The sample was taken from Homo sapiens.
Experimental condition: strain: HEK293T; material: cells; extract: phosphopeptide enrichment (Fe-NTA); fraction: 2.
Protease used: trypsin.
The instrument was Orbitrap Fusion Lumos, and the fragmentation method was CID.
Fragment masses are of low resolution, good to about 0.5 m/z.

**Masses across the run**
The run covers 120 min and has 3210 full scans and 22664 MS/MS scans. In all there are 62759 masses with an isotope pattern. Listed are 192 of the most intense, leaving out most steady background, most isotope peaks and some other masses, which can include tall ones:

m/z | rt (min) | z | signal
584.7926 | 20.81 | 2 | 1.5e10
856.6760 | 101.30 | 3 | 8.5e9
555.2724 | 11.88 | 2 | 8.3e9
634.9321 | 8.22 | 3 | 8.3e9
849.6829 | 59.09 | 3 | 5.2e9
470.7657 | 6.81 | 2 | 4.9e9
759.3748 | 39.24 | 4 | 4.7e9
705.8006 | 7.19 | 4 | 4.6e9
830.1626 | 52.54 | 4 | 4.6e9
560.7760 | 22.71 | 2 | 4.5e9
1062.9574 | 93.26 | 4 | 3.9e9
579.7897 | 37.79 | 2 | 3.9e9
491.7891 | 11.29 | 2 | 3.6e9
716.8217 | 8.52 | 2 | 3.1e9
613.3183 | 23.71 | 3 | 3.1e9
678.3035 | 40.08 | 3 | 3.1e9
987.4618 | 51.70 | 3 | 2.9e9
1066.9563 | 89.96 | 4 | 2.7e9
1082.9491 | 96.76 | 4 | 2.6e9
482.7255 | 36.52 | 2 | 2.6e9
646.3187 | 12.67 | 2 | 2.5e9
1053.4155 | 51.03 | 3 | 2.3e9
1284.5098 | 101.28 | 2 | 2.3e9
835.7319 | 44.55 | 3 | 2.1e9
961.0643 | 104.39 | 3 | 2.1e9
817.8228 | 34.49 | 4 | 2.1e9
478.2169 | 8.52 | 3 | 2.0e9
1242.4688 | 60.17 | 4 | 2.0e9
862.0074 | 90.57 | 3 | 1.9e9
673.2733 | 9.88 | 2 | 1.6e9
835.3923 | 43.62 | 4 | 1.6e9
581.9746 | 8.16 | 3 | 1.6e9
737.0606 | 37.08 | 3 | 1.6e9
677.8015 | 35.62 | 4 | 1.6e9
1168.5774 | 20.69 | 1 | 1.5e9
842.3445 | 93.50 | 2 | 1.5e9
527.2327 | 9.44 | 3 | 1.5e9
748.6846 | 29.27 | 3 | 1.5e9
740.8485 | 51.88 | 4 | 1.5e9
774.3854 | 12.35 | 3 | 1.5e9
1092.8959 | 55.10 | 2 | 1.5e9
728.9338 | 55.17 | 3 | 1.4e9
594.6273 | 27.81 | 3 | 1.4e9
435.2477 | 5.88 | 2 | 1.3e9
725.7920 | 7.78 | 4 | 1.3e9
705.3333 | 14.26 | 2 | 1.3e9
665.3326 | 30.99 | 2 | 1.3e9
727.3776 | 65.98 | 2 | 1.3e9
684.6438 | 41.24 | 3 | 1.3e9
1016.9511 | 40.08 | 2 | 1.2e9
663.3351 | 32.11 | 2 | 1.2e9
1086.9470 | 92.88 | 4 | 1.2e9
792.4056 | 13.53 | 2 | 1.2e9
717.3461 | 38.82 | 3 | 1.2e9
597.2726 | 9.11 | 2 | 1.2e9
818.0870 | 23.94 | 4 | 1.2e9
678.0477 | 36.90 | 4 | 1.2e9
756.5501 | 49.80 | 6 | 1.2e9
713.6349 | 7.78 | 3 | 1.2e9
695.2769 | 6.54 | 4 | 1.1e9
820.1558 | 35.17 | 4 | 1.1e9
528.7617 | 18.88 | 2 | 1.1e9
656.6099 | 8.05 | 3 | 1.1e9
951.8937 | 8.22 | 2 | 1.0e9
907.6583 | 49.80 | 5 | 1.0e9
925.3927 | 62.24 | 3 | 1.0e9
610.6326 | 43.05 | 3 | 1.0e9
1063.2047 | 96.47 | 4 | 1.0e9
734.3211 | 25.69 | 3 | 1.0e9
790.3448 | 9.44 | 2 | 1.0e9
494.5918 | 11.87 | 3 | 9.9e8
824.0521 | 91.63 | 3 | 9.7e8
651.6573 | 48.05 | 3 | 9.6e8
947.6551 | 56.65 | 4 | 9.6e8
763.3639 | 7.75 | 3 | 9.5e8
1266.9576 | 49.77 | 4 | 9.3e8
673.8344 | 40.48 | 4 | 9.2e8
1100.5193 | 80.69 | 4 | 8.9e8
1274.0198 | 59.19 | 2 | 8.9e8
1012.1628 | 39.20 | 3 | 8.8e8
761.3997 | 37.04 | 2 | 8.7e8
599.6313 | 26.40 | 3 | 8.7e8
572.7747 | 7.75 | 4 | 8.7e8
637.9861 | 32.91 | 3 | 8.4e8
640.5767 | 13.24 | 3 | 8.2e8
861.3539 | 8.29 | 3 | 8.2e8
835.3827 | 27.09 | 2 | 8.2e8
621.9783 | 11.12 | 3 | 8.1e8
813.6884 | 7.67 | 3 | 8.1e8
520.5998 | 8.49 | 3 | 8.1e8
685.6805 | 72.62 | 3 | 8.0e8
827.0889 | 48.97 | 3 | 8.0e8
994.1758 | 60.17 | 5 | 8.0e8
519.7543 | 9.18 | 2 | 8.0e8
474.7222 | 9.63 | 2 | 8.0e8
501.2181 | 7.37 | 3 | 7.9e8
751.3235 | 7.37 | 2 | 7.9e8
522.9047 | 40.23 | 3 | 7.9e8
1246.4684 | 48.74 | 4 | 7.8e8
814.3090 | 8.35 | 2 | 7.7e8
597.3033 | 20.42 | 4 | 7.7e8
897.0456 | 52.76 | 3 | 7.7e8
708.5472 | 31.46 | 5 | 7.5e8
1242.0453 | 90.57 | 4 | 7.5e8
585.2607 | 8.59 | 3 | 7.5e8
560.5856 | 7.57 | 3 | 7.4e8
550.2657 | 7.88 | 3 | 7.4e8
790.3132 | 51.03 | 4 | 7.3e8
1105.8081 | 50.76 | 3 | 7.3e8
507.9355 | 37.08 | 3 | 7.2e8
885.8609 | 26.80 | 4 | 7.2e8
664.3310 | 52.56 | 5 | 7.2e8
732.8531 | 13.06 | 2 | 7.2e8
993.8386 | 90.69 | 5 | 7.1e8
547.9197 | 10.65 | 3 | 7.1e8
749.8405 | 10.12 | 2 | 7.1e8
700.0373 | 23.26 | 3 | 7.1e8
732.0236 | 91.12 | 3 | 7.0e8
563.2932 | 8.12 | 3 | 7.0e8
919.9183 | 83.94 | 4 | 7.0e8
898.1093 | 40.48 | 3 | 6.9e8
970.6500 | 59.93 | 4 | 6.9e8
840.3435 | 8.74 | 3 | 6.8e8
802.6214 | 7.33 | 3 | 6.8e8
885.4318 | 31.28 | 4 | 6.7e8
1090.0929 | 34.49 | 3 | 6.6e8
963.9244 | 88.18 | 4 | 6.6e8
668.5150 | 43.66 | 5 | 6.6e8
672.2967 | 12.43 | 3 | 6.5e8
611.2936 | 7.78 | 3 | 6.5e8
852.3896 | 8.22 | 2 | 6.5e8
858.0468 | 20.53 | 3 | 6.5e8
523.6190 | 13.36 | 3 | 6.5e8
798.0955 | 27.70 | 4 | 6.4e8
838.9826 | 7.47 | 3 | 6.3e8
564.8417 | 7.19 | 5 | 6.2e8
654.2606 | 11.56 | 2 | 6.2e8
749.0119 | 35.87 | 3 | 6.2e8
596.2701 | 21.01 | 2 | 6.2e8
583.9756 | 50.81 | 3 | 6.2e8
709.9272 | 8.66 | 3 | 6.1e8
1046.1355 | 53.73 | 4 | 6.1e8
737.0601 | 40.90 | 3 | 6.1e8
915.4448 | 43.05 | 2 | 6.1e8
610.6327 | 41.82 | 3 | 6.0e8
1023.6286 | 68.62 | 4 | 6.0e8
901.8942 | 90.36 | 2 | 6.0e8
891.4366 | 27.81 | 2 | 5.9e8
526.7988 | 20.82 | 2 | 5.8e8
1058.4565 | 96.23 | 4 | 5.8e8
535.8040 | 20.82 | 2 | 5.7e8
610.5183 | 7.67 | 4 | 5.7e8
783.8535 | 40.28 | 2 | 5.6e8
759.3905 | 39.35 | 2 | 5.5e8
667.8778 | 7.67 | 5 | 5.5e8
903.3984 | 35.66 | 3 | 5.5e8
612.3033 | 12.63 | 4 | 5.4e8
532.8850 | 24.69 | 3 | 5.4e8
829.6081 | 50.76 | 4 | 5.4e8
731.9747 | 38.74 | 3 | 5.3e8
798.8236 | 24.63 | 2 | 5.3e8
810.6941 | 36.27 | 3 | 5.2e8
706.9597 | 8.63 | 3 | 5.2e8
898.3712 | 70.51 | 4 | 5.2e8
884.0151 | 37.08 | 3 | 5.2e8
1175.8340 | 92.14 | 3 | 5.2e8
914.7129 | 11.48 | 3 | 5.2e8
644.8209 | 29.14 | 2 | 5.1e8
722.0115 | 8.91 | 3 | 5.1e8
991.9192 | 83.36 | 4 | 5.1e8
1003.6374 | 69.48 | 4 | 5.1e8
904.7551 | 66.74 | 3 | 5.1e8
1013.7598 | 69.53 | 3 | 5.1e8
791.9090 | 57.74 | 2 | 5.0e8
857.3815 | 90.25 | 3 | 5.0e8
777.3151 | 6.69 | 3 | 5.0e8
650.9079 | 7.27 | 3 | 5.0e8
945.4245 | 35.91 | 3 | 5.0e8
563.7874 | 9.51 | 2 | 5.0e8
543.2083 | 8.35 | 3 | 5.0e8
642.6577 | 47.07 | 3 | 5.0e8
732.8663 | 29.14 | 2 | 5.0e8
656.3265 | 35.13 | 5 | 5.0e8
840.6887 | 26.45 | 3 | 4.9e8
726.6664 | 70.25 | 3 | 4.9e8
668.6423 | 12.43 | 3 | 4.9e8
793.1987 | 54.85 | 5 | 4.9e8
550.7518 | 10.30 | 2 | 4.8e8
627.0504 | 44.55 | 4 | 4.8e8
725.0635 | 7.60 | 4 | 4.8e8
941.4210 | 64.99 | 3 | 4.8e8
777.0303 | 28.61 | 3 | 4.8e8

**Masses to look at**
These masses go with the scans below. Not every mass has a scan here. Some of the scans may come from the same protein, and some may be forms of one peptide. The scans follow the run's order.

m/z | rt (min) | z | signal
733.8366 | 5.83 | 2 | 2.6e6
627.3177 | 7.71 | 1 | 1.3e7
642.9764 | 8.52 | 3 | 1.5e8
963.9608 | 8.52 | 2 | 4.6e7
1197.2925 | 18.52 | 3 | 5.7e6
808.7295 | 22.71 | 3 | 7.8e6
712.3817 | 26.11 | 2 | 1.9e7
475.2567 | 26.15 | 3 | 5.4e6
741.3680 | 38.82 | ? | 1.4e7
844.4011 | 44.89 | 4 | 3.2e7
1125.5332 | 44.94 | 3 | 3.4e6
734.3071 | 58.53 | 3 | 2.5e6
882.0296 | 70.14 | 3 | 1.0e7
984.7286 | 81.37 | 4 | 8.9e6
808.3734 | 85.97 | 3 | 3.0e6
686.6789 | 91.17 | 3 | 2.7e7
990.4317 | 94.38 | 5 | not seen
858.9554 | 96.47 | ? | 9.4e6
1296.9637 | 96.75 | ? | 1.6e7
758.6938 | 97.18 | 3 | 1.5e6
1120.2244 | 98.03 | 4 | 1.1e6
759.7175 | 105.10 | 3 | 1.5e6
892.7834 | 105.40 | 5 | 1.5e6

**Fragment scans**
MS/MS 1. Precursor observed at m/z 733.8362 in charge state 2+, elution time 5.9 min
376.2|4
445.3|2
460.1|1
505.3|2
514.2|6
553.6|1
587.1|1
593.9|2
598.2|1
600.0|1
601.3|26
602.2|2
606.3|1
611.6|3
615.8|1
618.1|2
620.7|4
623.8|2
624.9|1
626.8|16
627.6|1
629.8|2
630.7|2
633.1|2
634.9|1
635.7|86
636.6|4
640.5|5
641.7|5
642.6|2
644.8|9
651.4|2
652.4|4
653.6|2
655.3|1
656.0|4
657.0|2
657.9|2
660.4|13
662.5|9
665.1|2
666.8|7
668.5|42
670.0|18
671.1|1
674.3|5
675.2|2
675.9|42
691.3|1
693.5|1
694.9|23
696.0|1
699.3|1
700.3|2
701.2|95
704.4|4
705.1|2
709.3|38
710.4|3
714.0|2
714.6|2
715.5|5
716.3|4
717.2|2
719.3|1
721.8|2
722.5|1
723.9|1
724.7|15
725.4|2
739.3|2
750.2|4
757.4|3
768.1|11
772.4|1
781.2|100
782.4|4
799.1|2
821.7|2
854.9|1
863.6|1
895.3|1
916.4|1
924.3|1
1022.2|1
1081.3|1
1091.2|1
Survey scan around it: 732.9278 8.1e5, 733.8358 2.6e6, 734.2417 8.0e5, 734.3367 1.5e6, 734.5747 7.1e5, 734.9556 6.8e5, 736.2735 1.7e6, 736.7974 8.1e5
Marked peaks: 376.2 is y1 | 445.3 is b2 | 514.2 is b3-H3PO4 | 601.3 is y3 or b4-H3PO4 | 724.7 is prec-H2O²⁺ | 750.2 is y4-H2O | 757.4 is y5-H3PO4 | 768.1 is y4 or b5-H3PO4
Candidate: (+229.16)-SQS(+79.97)SS(+79.97)PQK(+229.16)
Estimated confidence: moderate, 70%
Lower-ranked matches: (+229.16)-SQSS(+79.97)S(+79.97)PQK(+229.16) (very weak, 10%); (+229.16)-S(+79.97)QSSS(+79.97)PQK(+229.16) (very weak, 5%)
Too few site-determining ions to place the modification firmly.
Protein: Serine/arginine-rich splicing factor 12 (SRSF12, Q8WXF0)

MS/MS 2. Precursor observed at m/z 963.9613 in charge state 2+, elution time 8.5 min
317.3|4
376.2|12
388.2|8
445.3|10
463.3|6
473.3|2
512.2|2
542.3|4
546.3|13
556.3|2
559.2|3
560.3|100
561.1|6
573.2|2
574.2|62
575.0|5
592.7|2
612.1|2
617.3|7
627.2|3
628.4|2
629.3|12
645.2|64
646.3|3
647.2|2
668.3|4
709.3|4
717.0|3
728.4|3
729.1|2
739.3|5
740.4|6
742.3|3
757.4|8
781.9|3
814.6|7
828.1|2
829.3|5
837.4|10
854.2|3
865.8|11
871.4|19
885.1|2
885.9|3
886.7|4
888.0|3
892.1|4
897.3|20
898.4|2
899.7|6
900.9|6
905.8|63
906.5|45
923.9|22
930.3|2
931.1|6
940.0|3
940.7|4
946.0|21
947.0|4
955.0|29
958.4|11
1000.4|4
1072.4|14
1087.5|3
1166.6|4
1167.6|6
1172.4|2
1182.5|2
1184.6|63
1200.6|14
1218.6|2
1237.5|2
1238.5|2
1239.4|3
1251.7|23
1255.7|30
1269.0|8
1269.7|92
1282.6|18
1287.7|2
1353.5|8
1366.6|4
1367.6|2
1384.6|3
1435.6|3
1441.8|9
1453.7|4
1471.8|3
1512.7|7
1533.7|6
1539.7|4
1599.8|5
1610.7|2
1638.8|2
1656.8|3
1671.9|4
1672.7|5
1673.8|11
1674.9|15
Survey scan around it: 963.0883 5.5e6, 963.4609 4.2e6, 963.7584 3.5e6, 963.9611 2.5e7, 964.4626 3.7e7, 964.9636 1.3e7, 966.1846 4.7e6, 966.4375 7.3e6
Marked peaks: 317.3 is b1 | 376.2 is y1 | 388.2 is b2 | 445.3 is b3 or y2-H2O | 463.3 is y2 | 542.3 is y3-H2O | 546.3 is a4 | 556.3 is b4-H2O | 560.3 is y3 | 561.1 is y3 isotope | 574.2 is b4 | 575.0 is b4 isotope | 617.3 is a5 | 627.2 is b5-H2O | 629.3 is y4-H3PO4 | 645.2 is b5 | 646.3 is b5 isotope | 709.3 is y4-H2O | 742.3 is b6 | 757.4 is y5-H3PO4 | 829.3 is b7 | 837.4 is y5-H2O | 871.4 is y6-H3PO4 | 955.0 is prec-H2O²⁺ | 958.4 is b8 | 1000.4 is y7-H3PO4 | 1072.4 is b9 | 1087.5 is y8-H3PO4 | 1182.5 is b10-H2O | 1184.6 is y9-H3PO4 | 1200.6 is b10 | 1255.7 is y10-H3PO4 | 1282.6 is y9 | 1353.5 is y10 | 1366.6 is b12-H3PO4 | 1384.6 is y11-H3PO4 | 1441.8 is y12-H3PO4 | 1453.7 is b13-H3PO4 | 1512.7 is y13-H3PO4 | 1533.7 is b13-H2O | 1539.7 is y12
Candidate: (+229.16)-SAGEAPSENQS(+79.97)PSK(+229.16)
Estimated confidence: very strong, 99%
Protein: PWWP domain-containing protein 2A (PWWP2A, Q96N64)

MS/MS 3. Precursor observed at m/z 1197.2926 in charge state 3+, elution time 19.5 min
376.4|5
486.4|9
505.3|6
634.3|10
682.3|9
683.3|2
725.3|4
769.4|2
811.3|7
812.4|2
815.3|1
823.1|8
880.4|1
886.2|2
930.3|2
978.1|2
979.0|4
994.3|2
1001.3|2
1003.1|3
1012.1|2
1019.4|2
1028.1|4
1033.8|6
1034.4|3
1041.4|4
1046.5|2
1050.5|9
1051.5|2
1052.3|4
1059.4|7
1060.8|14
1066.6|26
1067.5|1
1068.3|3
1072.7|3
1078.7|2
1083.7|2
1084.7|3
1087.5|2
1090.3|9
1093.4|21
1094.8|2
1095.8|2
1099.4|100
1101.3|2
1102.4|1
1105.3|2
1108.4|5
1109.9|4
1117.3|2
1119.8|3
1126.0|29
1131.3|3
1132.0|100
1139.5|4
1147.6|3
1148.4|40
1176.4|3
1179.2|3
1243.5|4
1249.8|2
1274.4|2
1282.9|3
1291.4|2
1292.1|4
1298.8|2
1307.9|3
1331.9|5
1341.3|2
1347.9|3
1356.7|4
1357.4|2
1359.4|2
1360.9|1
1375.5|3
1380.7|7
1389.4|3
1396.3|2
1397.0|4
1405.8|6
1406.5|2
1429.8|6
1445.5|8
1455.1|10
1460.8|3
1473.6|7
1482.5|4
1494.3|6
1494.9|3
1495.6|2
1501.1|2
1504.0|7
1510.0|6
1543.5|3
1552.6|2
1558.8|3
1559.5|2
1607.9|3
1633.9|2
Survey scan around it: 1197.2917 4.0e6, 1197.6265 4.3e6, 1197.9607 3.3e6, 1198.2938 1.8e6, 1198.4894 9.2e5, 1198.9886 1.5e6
Marked peaks: none
Candidate: unassigned

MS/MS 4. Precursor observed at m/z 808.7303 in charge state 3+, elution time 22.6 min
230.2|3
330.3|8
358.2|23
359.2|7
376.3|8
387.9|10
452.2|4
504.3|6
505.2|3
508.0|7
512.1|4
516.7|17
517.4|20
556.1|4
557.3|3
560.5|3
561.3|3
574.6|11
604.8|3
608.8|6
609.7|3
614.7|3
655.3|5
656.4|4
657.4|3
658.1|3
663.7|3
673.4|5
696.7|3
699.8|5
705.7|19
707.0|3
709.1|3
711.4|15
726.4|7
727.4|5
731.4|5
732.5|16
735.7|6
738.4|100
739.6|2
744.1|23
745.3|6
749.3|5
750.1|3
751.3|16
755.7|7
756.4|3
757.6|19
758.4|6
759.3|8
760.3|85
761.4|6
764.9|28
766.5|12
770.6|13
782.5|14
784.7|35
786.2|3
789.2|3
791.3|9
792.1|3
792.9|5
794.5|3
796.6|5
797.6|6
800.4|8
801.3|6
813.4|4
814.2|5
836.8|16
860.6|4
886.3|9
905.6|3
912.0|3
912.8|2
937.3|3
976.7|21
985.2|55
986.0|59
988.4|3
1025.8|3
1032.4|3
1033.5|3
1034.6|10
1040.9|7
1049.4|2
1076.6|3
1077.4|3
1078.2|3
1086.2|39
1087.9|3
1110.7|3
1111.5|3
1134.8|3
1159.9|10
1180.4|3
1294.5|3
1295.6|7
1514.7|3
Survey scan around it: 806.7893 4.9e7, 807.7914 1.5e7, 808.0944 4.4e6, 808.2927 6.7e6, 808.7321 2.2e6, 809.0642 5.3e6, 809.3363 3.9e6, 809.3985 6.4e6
Marked peaks: 330.3 is a1 | 358.2 is b1 | 376.3 is y1 | 387.9 is y4²⁺ | 504.3 is y2 | 516.7 is y6²⁺ | 574.6 is y7²⁺ | 608.8 is y8-H3PO4²⁺ | 655.3 is b4 | 673.4 is y9-H3PO4²⁺ | 726.4 is b5 | 813.4 is b6 | 836.8 is y13-H3PO4²⁺ | 886.3 is y14-H3PO4²⁺ or y5-NH3 | 912.0 is b15-H3PO4²⁺ | 985.2 is y16-H3PO4²⁺ or y15²⁺ | 1110.7 is b9 | 1514.7 is y10
Candidate: (+229.16)-QPTVASPAES(+79.97)DEENRQK(+229.16)
Estimated confidence: very strong, 98%
Protein: DNA-binding protein SATB1 (SATB1, Q01826)

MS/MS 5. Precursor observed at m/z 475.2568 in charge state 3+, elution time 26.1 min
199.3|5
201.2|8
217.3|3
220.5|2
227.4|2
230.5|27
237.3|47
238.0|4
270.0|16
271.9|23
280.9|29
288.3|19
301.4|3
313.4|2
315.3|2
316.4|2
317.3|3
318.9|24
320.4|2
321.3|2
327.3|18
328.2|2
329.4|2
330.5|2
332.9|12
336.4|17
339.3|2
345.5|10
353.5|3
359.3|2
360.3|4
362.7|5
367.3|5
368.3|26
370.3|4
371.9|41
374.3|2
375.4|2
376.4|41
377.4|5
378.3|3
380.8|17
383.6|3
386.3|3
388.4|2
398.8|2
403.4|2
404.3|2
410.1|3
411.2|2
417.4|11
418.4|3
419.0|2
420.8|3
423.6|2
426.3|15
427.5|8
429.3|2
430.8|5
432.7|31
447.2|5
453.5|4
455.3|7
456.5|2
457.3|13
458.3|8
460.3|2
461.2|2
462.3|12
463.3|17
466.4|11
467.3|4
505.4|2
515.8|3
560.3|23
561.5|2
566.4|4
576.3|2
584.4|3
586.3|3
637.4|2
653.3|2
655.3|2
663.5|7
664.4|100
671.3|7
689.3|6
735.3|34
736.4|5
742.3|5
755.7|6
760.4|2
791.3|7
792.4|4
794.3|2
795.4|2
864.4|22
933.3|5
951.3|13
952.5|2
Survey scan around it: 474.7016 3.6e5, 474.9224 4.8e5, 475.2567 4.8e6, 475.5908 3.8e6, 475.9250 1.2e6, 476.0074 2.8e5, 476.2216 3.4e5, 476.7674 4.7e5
Marked peaks: 237.3 is y2²⁺ | 280.9 is y3²⁺ | 332.9 is b4²⁺ | 336.4 is y4-H2O²⁺ | 345.5 is y4²⁺ | 368.3 is b5²⁺ | 370.3 is b2-H3PO4 | 371.9 is y5-H2O²⁺ | 376.4 is y1 | 377.4 is y1 isotope | 380.8 is y5²⁺ | 432.7 is b6²⁺ | 560.3 is y3 | 561.5 is y3 isotope | 566.4 is b4-H3PO4 | 637.4 is b5-H3PO4 | 664.4 is b4 | 689.3 is y4 | 735.3 is b5 | 736.4 is b5 isotope | 864.4 is b6 | 951.3 is b7 | 952.5 is b7 isotope
Candidate: (+229.16)-AS(+79.97)PVAESPK(+229.16)
Estimated confidence: very strong, 99%
Protein: Polyhomeotic-like protein 1 (PHC1, P78364)

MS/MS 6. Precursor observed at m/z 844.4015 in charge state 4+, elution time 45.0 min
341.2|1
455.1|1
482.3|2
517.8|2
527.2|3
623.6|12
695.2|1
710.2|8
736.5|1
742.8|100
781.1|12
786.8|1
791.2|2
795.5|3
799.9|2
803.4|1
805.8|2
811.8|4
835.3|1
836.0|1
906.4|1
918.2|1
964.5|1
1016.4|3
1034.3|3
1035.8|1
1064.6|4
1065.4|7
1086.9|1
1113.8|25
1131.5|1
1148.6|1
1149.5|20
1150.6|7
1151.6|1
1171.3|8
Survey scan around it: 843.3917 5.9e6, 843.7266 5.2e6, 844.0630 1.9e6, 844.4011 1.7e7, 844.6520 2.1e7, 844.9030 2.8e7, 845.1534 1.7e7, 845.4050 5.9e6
Marked peaks: 482.3 is b8²⁺ | 710.2 is y19-H3PO4³⁺ or y18³⁺ | 742.8 is y19³⁺ | 781.1 is y20³⁺ | 811.8 is b15-H2O²⁺ | 1034.3 is b9 | 1064.6 is y19-H3PO4²⁺ | 1065.4 is y18²⁺ | 1113.8 is y19²⁺ | 1149.5 is b10 | 1150.6 is b10 isotope | 1171.3 is y20²⁺
Candidate: (+229.16)-PQPAPADGADPPPAEEPEARPDGEGS(+79.97)PGK(+229.16)
Estimated confidence: strong, 90%
Protein: Breakpoint cluster region protein (BCR, P11274)

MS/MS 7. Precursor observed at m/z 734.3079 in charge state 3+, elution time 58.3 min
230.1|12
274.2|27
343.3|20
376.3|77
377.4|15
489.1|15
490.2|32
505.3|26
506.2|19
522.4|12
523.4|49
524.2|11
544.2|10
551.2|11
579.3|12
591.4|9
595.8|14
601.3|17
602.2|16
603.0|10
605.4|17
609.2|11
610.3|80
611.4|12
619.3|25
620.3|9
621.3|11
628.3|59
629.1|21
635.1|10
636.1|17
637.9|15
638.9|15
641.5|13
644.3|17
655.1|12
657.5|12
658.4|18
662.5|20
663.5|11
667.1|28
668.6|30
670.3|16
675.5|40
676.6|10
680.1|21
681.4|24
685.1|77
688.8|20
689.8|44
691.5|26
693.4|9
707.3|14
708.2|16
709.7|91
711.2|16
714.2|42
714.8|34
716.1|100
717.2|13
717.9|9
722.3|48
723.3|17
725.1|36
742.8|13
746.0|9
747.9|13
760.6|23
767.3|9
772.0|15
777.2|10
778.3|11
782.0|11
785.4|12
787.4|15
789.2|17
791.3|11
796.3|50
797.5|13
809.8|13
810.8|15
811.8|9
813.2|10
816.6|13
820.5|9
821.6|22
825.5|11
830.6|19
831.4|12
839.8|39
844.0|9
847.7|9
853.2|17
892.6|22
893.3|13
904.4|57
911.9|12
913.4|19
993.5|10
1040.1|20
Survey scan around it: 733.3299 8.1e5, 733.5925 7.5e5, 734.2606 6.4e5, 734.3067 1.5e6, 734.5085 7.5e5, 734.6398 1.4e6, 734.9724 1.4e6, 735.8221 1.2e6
Marked peaks: none
Candidate: not identified

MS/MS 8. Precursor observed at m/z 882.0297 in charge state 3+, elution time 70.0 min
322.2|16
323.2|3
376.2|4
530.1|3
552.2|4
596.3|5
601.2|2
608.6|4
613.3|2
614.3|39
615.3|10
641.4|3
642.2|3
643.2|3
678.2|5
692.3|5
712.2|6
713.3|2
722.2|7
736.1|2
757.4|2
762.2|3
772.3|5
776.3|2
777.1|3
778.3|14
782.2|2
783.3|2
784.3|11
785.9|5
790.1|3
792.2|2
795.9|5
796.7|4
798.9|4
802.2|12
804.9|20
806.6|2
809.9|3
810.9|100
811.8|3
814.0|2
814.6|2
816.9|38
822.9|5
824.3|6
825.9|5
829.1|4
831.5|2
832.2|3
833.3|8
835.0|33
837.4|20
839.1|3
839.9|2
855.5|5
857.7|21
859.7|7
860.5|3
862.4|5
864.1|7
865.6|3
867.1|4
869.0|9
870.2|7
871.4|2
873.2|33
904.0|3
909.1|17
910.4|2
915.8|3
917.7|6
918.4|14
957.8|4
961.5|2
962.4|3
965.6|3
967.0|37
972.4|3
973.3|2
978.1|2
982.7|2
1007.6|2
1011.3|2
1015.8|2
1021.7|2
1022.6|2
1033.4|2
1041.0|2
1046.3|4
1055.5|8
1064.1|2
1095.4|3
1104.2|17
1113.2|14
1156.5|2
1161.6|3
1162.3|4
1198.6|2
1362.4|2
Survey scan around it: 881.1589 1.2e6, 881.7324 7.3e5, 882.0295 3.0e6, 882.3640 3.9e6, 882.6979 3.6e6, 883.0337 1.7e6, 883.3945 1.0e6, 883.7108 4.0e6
Marked peaks: 322.2 is y2 | 614.3 is b4-H3PO4 | 615.3 is b4-H3PO4 isotope | 692.3 is y11²⁺ | 712.2 is b4 | 713.3 is b4 isotope | 835.0 is y14²⁺ | 837.4 is y7 | 855.5 is b13-H3PO4²⁺ | 918.4 is y15²⁺ | 967.0 is y16²⁺ | 1055.5 is b7-H2O or b17-H3PO4²⁺ | 1104.2 is b17²⁺ | 1113.2 is b18-H3PO4²⁺
Candidate: (+229.16)-LSTT(+79.97)PS(+79.97)PTSS(+79.97)LHEDGVEDFR
Estimated confidence: weak, 40%
Lower-ranked matches: (+229.16)-LS(+79.97)TTPS(+79.97)PTSS(+79.97)LHEDGVEDFR (very weak, 30%); (+229.16)-LST(+79.97)TPS(+79.97)PTSS(+79.97)LHEDGVEDFR (very weak, 5%)
Too few site-determining ions to place the modification firmly.
Protein: TOX high mobility group box family member 4 (TOX4, O94842), if the peptide is right

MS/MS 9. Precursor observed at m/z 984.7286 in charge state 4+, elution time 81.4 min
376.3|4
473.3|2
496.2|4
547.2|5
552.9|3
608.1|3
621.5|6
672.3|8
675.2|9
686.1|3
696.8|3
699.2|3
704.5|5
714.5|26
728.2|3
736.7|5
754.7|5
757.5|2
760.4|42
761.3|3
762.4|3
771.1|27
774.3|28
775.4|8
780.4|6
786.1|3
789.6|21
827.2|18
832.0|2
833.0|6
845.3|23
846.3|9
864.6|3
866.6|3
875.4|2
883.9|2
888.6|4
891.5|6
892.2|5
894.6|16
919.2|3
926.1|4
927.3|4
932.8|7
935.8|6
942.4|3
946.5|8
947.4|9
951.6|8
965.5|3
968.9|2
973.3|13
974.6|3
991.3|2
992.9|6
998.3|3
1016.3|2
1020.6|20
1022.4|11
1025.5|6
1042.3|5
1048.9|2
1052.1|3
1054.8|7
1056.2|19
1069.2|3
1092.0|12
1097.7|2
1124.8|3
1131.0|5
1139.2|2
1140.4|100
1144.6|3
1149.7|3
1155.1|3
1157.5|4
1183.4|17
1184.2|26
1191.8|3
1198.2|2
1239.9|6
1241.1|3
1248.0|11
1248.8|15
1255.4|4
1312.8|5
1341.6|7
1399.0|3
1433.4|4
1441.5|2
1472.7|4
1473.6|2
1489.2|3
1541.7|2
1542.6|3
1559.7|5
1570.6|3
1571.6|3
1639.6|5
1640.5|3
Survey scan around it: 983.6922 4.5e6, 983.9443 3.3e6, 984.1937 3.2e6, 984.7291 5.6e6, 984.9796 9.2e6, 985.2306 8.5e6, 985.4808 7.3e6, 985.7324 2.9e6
Marked peaks: 376.3 is y1 | 547.2 is b3 | 675.2 is b4 | 714.5 is y8²⁺ | 760.4 is y16³⁺ | 771.1 is y9²⁺ | 774.3 is b5 | 775.4 is b5 isotope | 789.6 is y17³⁺ | 827.2 is b6-H2O or y10²⁺ | 845.3 is b6 | 846.3 is b6 isotope | 894.6 is y20³⁺ | 973.3 is b7 | 1020.6 is y13²⁺ | 1022.4 is y24-H3PO4³⁺ | 1056.2 is y14²⁺ | 1092.0 is y15²⁺ | 1140.4 is b8 | 1157.5 is b9-H3PO4 | 1183.4 is y17²⁺ | 1248.0 is y18²⁺ | 1255.4 is b9 | 1312.8 is y19²⁺ | 1441.5 is b11 | 1570.6 is b12 | 1571.6 is b12 isotope | 1639.6 is b13-H2O
Candidate: (+229.16)-DSDQVAQS(+79.97)DGEESPAAEEQLLGEHIK(+229.16)EEK(+229.16)
Estimated confidence: very strong, 99%
Protein: Protein transport protein Sec31A (SEC31A, O94979)

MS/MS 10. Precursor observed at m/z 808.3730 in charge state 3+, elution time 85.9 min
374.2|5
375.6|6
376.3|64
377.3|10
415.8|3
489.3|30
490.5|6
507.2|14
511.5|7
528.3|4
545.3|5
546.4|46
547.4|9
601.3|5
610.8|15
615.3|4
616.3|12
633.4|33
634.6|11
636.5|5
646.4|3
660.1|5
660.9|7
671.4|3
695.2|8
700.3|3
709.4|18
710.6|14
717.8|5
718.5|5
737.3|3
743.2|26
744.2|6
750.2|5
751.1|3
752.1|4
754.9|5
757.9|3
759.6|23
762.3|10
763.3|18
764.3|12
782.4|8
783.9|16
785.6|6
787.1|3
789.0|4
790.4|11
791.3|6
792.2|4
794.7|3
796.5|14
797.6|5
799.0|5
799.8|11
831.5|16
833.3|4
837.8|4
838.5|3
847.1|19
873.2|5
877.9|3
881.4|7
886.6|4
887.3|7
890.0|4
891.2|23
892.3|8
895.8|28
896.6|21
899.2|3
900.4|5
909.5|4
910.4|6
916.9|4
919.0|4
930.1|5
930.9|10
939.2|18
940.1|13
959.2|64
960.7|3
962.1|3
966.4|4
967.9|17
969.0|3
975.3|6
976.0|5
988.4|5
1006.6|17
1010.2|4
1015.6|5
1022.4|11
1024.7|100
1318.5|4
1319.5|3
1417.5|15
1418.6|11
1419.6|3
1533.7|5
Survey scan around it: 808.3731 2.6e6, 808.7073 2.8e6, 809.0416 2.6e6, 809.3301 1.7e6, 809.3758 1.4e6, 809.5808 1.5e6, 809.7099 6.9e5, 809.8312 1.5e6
Marked peaks: 376.3 is y1 | 377.3 is y1 isotope | 489.3 is y2 | 490.5 is y2 isotope | 528.3 is y3-H2O | 545.3 is b3 | 546.4 is y3 | 547.4 is y3 isotope | 610.8 is b9-H3PO4²⁺ | 616.3 is b4 | 633.4 is y4 | 634.6 is y4 isotope | 709.4 is b10²⁺ | 762.3 is y5 | 763.3 is b5 | 782.4 is b12-H3PO4²⁺ or y12-H3PO4²⁺ | 831.5 is b12²⁺ | 847.1 is b13-H3PO4²⁺ | 891.2 is y14-H3PO4²⁺ | 895.8 is b13²⁺ | 919.0 is b15-H3PO4²⁺ | 959.2 is b15-H2O²⁺ | 967.9 is b15²⁺ | 1006.6 is y7 | 1022.4 is b7 | 1024.7 is b16²⁺ | 1318.5 is b9 | 1417.5 is b10 | 1418.6 is b10 isotope
Candidate: (+229.16)-GEEAFQMS(+79.97)EVDEESGLK(+229.16)
Estimated confidence: very strong, 99%
Protein: Zinc finger protein 638 (ZNF638, Q14966)

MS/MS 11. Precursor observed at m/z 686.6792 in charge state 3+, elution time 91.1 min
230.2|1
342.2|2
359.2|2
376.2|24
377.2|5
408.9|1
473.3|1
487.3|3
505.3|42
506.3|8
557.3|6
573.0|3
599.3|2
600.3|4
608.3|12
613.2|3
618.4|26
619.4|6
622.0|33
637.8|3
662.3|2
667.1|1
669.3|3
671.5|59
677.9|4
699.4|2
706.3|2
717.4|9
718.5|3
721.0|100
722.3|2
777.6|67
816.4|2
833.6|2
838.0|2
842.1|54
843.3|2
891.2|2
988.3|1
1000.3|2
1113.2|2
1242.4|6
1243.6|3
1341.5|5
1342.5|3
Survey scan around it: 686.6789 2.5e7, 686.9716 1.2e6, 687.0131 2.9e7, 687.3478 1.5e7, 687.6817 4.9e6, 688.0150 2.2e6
Marked peaks: 376.2 is y1 | 377.2 is y1 isotope | 487.3 is y2-H2O | 505.3 is y2 | 506.3 is y2 isotope | 557.3 is b7²⁺ | 573.0 is b8-H3PO4²⁺ | 600.3 is y3-H2O | 618.4 is y3 | 619.4 is y3 isotope | 622.0 is b8²⁺ | 637.8 is y9²⁺ | 669.3 is b3 | 671.5 is b9²⁺ | 717.4 is y4 | 718.5 is y4 isotope | 721.0 is b10²⁺ | 777.6 is b11²⁺ | 842.1 is b12²⁺ | 1000.3 is b6 | 1242.4 is b8 | 1341.5 is b9 | 1342.5 is b9 isotope
Candidate: (+229.16)-EET(+79.97)DTDLEVVLEK(+229.16)
Estimated confidence: moderate, 80%
Lower-ranked matches: (+229.16)-EETDT(+79.97)DLEVVLEK(+229.16) (very weak, 15%)
Too few site-determining ions to place the modification firmly.
Protein: Lysine-rich nucleolar protein 1 (KNOP1, Q1ED39)

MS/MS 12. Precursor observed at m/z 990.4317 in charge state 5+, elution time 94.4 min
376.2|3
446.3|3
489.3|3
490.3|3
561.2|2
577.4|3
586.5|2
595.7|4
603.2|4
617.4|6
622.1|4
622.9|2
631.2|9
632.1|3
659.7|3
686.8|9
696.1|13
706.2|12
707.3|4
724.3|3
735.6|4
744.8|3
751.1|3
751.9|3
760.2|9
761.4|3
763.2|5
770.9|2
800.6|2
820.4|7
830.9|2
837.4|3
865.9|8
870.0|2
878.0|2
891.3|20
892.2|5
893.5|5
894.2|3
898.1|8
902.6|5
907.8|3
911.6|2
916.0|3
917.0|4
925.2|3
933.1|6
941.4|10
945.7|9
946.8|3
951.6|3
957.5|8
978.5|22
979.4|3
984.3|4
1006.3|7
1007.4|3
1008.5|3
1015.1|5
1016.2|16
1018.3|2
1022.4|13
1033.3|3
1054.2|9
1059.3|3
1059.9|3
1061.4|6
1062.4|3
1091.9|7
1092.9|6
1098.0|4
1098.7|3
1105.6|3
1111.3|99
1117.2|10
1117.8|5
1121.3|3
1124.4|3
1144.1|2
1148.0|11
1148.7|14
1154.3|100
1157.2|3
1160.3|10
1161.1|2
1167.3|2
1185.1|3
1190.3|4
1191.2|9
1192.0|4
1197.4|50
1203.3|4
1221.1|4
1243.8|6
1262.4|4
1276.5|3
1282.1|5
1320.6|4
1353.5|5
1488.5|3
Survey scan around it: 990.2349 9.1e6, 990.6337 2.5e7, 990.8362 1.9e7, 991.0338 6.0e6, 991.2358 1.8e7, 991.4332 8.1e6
Marked peaks: none
Candidate: unassigned

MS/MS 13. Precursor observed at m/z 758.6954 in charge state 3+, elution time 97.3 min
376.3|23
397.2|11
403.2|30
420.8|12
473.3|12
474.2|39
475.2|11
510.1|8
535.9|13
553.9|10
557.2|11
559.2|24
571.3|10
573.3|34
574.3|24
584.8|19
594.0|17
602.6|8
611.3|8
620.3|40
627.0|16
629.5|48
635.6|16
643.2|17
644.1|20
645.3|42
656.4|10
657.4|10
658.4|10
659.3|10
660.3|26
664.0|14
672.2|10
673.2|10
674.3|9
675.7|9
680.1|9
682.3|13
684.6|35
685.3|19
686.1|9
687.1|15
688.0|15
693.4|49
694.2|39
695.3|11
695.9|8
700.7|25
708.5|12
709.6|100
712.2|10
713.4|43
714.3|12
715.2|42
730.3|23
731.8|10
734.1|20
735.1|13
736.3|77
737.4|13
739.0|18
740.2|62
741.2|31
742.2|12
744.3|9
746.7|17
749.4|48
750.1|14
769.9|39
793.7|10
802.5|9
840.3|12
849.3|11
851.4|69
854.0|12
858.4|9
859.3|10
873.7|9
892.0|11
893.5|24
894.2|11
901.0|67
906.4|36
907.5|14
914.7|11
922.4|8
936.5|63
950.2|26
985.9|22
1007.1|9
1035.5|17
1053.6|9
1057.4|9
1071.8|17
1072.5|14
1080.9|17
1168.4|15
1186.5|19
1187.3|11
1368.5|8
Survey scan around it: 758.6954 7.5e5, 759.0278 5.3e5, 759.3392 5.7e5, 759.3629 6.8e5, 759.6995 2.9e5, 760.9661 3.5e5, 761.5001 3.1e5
Marked peaks: 403.2 is y3 | 474.2 is y4 | 475.2 is y4 isotope | 553.9 is y10²⁺ | 557.2 is b3 | 571.3 is b9-H3PO4²⁺ | 573.3 is y5 | 611.3 is y11²⁺ or b9-H2O²⁺ | 620.3 is b9²⁺ | 672.2 is b4 | 684.6 is b10²⁺ | 713.4 is b11²⁺ | 736.3 is y6 | 737.4 is y6 isotope | 769.9 is b12²⁺ | 849.3 is y7 | 851.4 is b13²⁺ | 859.3 is y15²⁺ | 901.0 is b14²⁺ | 906.4 is y8 | 907.5 is y8 isotope | 936.5 is b15²⁺ | 985.9 is b16²⁺ | 1035.5 is y9 | 1168.4 is b8 | 1368.5 is b10
Candidate: (+229.16)-DLVDS(+79.97)VDDAEGLYVAVER
Estimated confidence: very strong, 99%
Protein: Beclin 1-associated autophagy-related key regulator (ATG14, Q6ZNE5)

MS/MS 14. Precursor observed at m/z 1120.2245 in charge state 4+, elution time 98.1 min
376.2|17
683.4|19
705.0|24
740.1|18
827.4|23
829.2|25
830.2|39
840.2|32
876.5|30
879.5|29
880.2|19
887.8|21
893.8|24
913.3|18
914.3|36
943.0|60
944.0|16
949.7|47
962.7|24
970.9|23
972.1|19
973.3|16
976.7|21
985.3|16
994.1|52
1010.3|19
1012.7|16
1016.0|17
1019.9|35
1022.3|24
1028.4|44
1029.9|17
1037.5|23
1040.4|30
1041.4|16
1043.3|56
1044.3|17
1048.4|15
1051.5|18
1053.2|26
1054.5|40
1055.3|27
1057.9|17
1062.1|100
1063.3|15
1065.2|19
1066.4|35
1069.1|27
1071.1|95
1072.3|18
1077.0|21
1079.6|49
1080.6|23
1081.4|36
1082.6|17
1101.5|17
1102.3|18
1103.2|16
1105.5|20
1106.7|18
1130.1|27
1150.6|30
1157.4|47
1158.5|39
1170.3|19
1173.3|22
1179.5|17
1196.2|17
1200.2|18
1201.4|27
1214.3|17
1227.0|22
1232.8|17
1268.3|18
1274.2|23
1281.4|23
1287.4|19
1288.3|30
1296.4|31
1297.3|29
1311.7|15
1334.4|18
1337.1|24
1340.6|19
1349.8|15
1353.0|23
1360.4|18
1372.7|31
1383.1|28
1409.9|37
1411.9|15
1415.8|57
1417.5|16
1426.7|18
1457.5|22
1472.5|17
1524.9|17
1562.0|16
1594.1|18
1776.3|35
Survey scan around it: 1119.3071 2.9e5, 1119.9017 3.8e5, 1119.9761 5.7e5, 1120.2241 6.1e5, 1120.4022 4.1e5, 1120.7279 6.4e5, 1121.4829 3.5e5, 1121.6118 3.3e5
Marked peaks: 683.4 is b5 | 943.0 is y16²⁺ | 994.1 is b18²⁺ | 1043.3 is b19²⁺ | 1157.4 is b9 | 1158.5 is b9 isotope | 1196.2 is y20²⁺ | 1281.4 is y22²⁺ | 1296.4 is b23²⁺ | 1360.4 is y24²⁺ | 1426.7 is b12
Candidate: (+229.16)-LGLGIDEDDPTADDTSAAVTEEM(+15.99)PPLEGDDDTS(+79.97)RMEEVD selected as M+2
Estimated confidence: weak, 60%
Lower-ranked matches: (+229.16)-LGLGIDEDDPTADDTSAAVTEEM(+15.99)PPLEGDDDT(+79.97)SRMEEVD selected as M+2 (very weak, 15%); (+229.16)-LGLGIDEDDPTADDTSAAVTEEMPPLEGDDDTS(+79.97)RM(+15.99)EEVD selected as M+2 (very weak, 10%)
Too few site-determining ions to place the modification firmly.
Protein: Heat shock protein HSP 90-alpha (HSP90AA1, P07900), if the peptide is right

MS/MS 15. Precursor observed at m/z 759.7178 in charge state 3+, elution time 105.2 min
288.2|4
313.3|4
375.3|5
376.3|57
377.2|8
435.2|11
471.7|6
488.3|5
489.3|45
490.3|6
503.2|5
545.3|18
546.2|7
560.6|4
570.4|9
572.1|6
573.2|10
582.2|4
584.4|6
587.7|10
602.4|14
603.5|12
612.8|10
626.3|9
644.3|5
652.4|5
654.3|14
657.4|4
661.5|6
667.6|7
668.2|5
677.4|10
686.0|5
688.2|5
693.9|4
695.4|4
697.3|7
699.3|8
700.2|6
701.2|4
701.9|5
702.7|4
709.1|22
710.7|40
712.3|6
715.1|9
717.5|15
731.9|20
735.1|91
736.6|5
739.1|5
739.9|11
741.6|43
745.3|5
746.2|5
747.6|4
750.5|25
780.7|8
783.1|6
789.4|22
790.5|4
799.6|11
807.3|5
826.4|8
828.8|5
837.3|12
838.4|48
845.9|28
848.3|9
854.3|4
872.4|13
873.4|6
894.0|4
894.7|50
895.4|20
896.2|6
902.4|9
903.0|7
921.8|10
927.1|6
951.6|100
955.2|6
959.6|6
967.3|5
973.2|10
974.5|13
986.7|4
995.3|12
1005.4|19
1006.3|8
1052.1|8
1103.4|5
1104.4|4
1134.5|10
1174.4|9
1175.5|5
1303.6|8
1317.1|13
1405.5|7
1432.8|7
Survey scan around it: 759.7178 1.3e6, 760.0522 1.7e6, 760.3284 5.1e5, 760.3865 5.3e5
Marked peaks: 376.3 is y1 | 377.2 is y1 isotope | 489.3 is y2 | 490.3 is y2 isotope | 584.4 is y3-H2O | 587.7 is b8²⁺ or y8²⁺ | 602.4 is y3 | 626.3 is b4-H3PO4 | 652.4 is b9²⁺ | 717.5 is y4 | 731.9 is b11-H3PO4²⁺ | 780.7 is b11²⁺ | 789.4 is b12-H3PO4²⁺ | 838.4 is b12²⁺ | 845.9 is b13-H3PO4²⁺ | 894.7 is b13²⁺ | 902.4 is b14-H3PO4²⁺ | 951.6 is b14²⁺ | 974.5 is y6 | 1103.4 is b7 | 1104.4 is b7 isotope | 1174.4 is b8 | 1175.5 is b8 isotope | 1303.6 is b9
Candidate: (+229.16)-DVT(+79.97)VLS(+79.97)VAEEQDLLK(+229.16)
Estimated confidence: very strong, 99%
Protein: Zinc finger protein 638 (ZNF638, Q14966)

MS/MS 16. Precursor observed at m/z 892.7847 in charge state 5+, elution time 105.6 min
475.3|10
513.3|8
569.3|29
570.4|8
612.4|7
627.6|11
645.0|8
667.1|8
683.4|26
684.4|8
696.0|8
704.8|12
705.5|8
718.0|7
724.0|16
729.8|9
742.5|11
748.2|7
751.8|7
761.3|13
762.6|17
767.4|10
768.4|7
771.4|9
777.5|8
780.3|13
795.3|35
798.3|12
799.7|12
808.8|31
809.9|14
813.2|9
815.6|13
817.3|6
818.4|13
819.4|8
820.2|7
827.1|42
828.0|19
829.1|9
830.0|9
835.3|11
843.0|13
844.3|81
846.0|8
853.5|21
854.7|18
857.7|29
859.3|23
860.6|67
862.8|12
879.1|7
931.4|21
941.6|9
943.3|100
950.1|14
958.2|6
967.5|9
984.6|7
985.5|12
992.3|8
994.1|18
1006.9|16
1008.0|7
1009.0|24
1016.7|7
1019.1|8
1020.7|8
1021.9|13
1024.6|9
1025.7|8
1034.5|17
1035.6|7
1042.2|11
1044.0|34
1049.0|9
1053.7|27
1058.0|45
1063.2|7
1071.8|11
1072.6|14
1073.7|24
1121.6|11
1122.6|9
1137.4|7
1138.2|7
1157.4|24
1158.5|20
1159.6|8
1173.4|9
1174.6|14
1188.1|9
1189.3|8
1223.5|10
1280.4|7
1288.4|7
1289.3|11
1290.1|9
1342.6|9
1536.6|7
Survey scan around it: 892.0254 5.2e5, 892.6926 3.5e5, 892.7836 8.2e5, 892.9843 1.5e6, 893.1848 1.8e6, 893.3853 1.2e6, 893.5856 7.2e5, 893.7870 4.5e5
Marked peaks: 513.3 is b3 | 683.4 is b5 | 684.4 is b5 isotope | 943.3 is y16²⁺ | 1044.0 is b19²⁺ | 1137.4 is y19²⁺ | 1188.1 is y20²⁺
Candidate: (+229.16)-LGLGIDEDDPTADDTSAAVTEEMPPLEGDDDTS(+79.97)RMEEVD
Estimated confidence: moderate, 65%
Lower-ranked matches: (+229.16)-LGLGIDEDDPTADDTSAAVTEEMPPLEGDDDT(+79.97)SRMEEVD (very weak, 25%)
Too few site-determining ions to place the modification firmly.
Protein: Heat shock protein HSP 90-alpha (HSP90AA1, P07900)

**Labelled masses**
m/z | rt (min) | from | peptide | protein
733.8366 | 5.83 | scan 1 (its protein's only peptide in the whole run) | (+229.16)-SQS(+79.97)SS(+79.97)PQK(+229.16) (site uncertain) | SRSF12 (rests on one peptide)
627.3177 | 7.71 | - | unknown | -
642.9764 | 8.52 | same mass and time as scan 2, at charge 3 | (+229.16)-SAGEAPSENQS(+79.97)PSK(+229.16) | PWWP2A
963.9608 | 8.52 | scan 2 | (+229.16)-SAGEAPSENQS(+79.97)PSK(+229.16) | PWWP2A
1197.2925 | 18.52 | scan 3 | unknown | -
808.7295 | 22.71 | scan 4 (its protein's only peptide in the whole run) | (+229.16)-QPTVASPAES(+79.97)DEENRQK(+229.16) | SATB1 (rests on one peptide)
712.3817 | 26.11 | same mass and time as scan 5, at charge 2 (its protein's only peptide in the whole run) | (+229.16)-AS(+79.97)PVAESPK(+229.16) | PHC1 (rests on one peptide)
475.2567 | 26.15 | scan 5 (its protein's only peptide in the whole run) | (+229.16)-AS(+79.97)PVAESPK(+229.16) | PHC1 (rests on one peptide)
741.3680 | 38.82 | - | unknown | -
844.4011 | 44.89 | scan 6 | (+229.16)-PQPAPADGADPPPAEEPEARPDGEGS(+79.97)PGK(+229.16) | BCR
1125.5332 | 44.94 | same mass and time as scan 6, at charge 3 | (+229.16)-PQPAPADGADPPPAEEPEARPDGEGS(+79.97)PGK(+229.16) | BCR
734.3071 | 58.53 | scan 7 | unknown | -
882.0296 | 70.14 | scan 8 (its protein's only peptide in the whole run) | (+229.16)-LSTT(+79.97)PS(+79.97)PTSS(+79.97)LHEDGVEDFR (only a guess) | TOX4, if the peptide is right (rests on one peptide)
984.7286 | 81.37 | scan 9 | (+229.16)-DSDQVAQS(+79.97)DGEESPAAEEQLLGEHIK(+229.16)EEK(+229.16) | SEC31A
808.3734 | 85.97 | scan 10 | (+229.16)-GEEAFQMS(+79.97)EVDEESGLK(+229.16) | ZNF638
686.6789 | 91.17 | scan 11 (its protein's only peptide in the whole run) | (+229.16)-EET(+79.97)DTDLEVVLEK(+229.16) (site uncertain) | KNOP1 (rests on one peptide)
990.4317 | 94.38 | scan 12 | unknown | -
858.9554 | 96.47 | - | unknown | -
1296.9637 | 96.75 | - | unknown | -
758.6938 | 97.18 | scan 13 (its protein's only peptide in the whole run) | (+229.16)-DLVDS(+79.97)VDDAEGLYVAVER | ATG14 (rests on one peptide)
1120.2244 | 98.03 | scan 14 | (+229.16)-LGLGIDEDDPTADDTSAAVTEEM(+15.99)PPLEGDDDTS(+79.97)RMEEVD selected as M+2 (uncertain) | HSP90AA1, if the peptide is right
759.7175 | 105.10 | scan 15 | (+229.16)-DVT(+79.97)VLS(+79.97)VAEEQDLLK(+229.16) | ZNF638
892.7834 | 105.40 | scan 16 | (+229.16)-LGLGIDEDDPTADDTSAAVTEEMPPLEGDDDTS(+79.97)RMEEVD (site uncertain) | HSP90AA1

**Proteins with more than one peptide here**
- Scans 10 and 15: 2 peptides of Zinc finger protein 638 (ZNF638, Q14966). These scans cover residues 1662-1676 and 1875-1891 of its 1978 residues.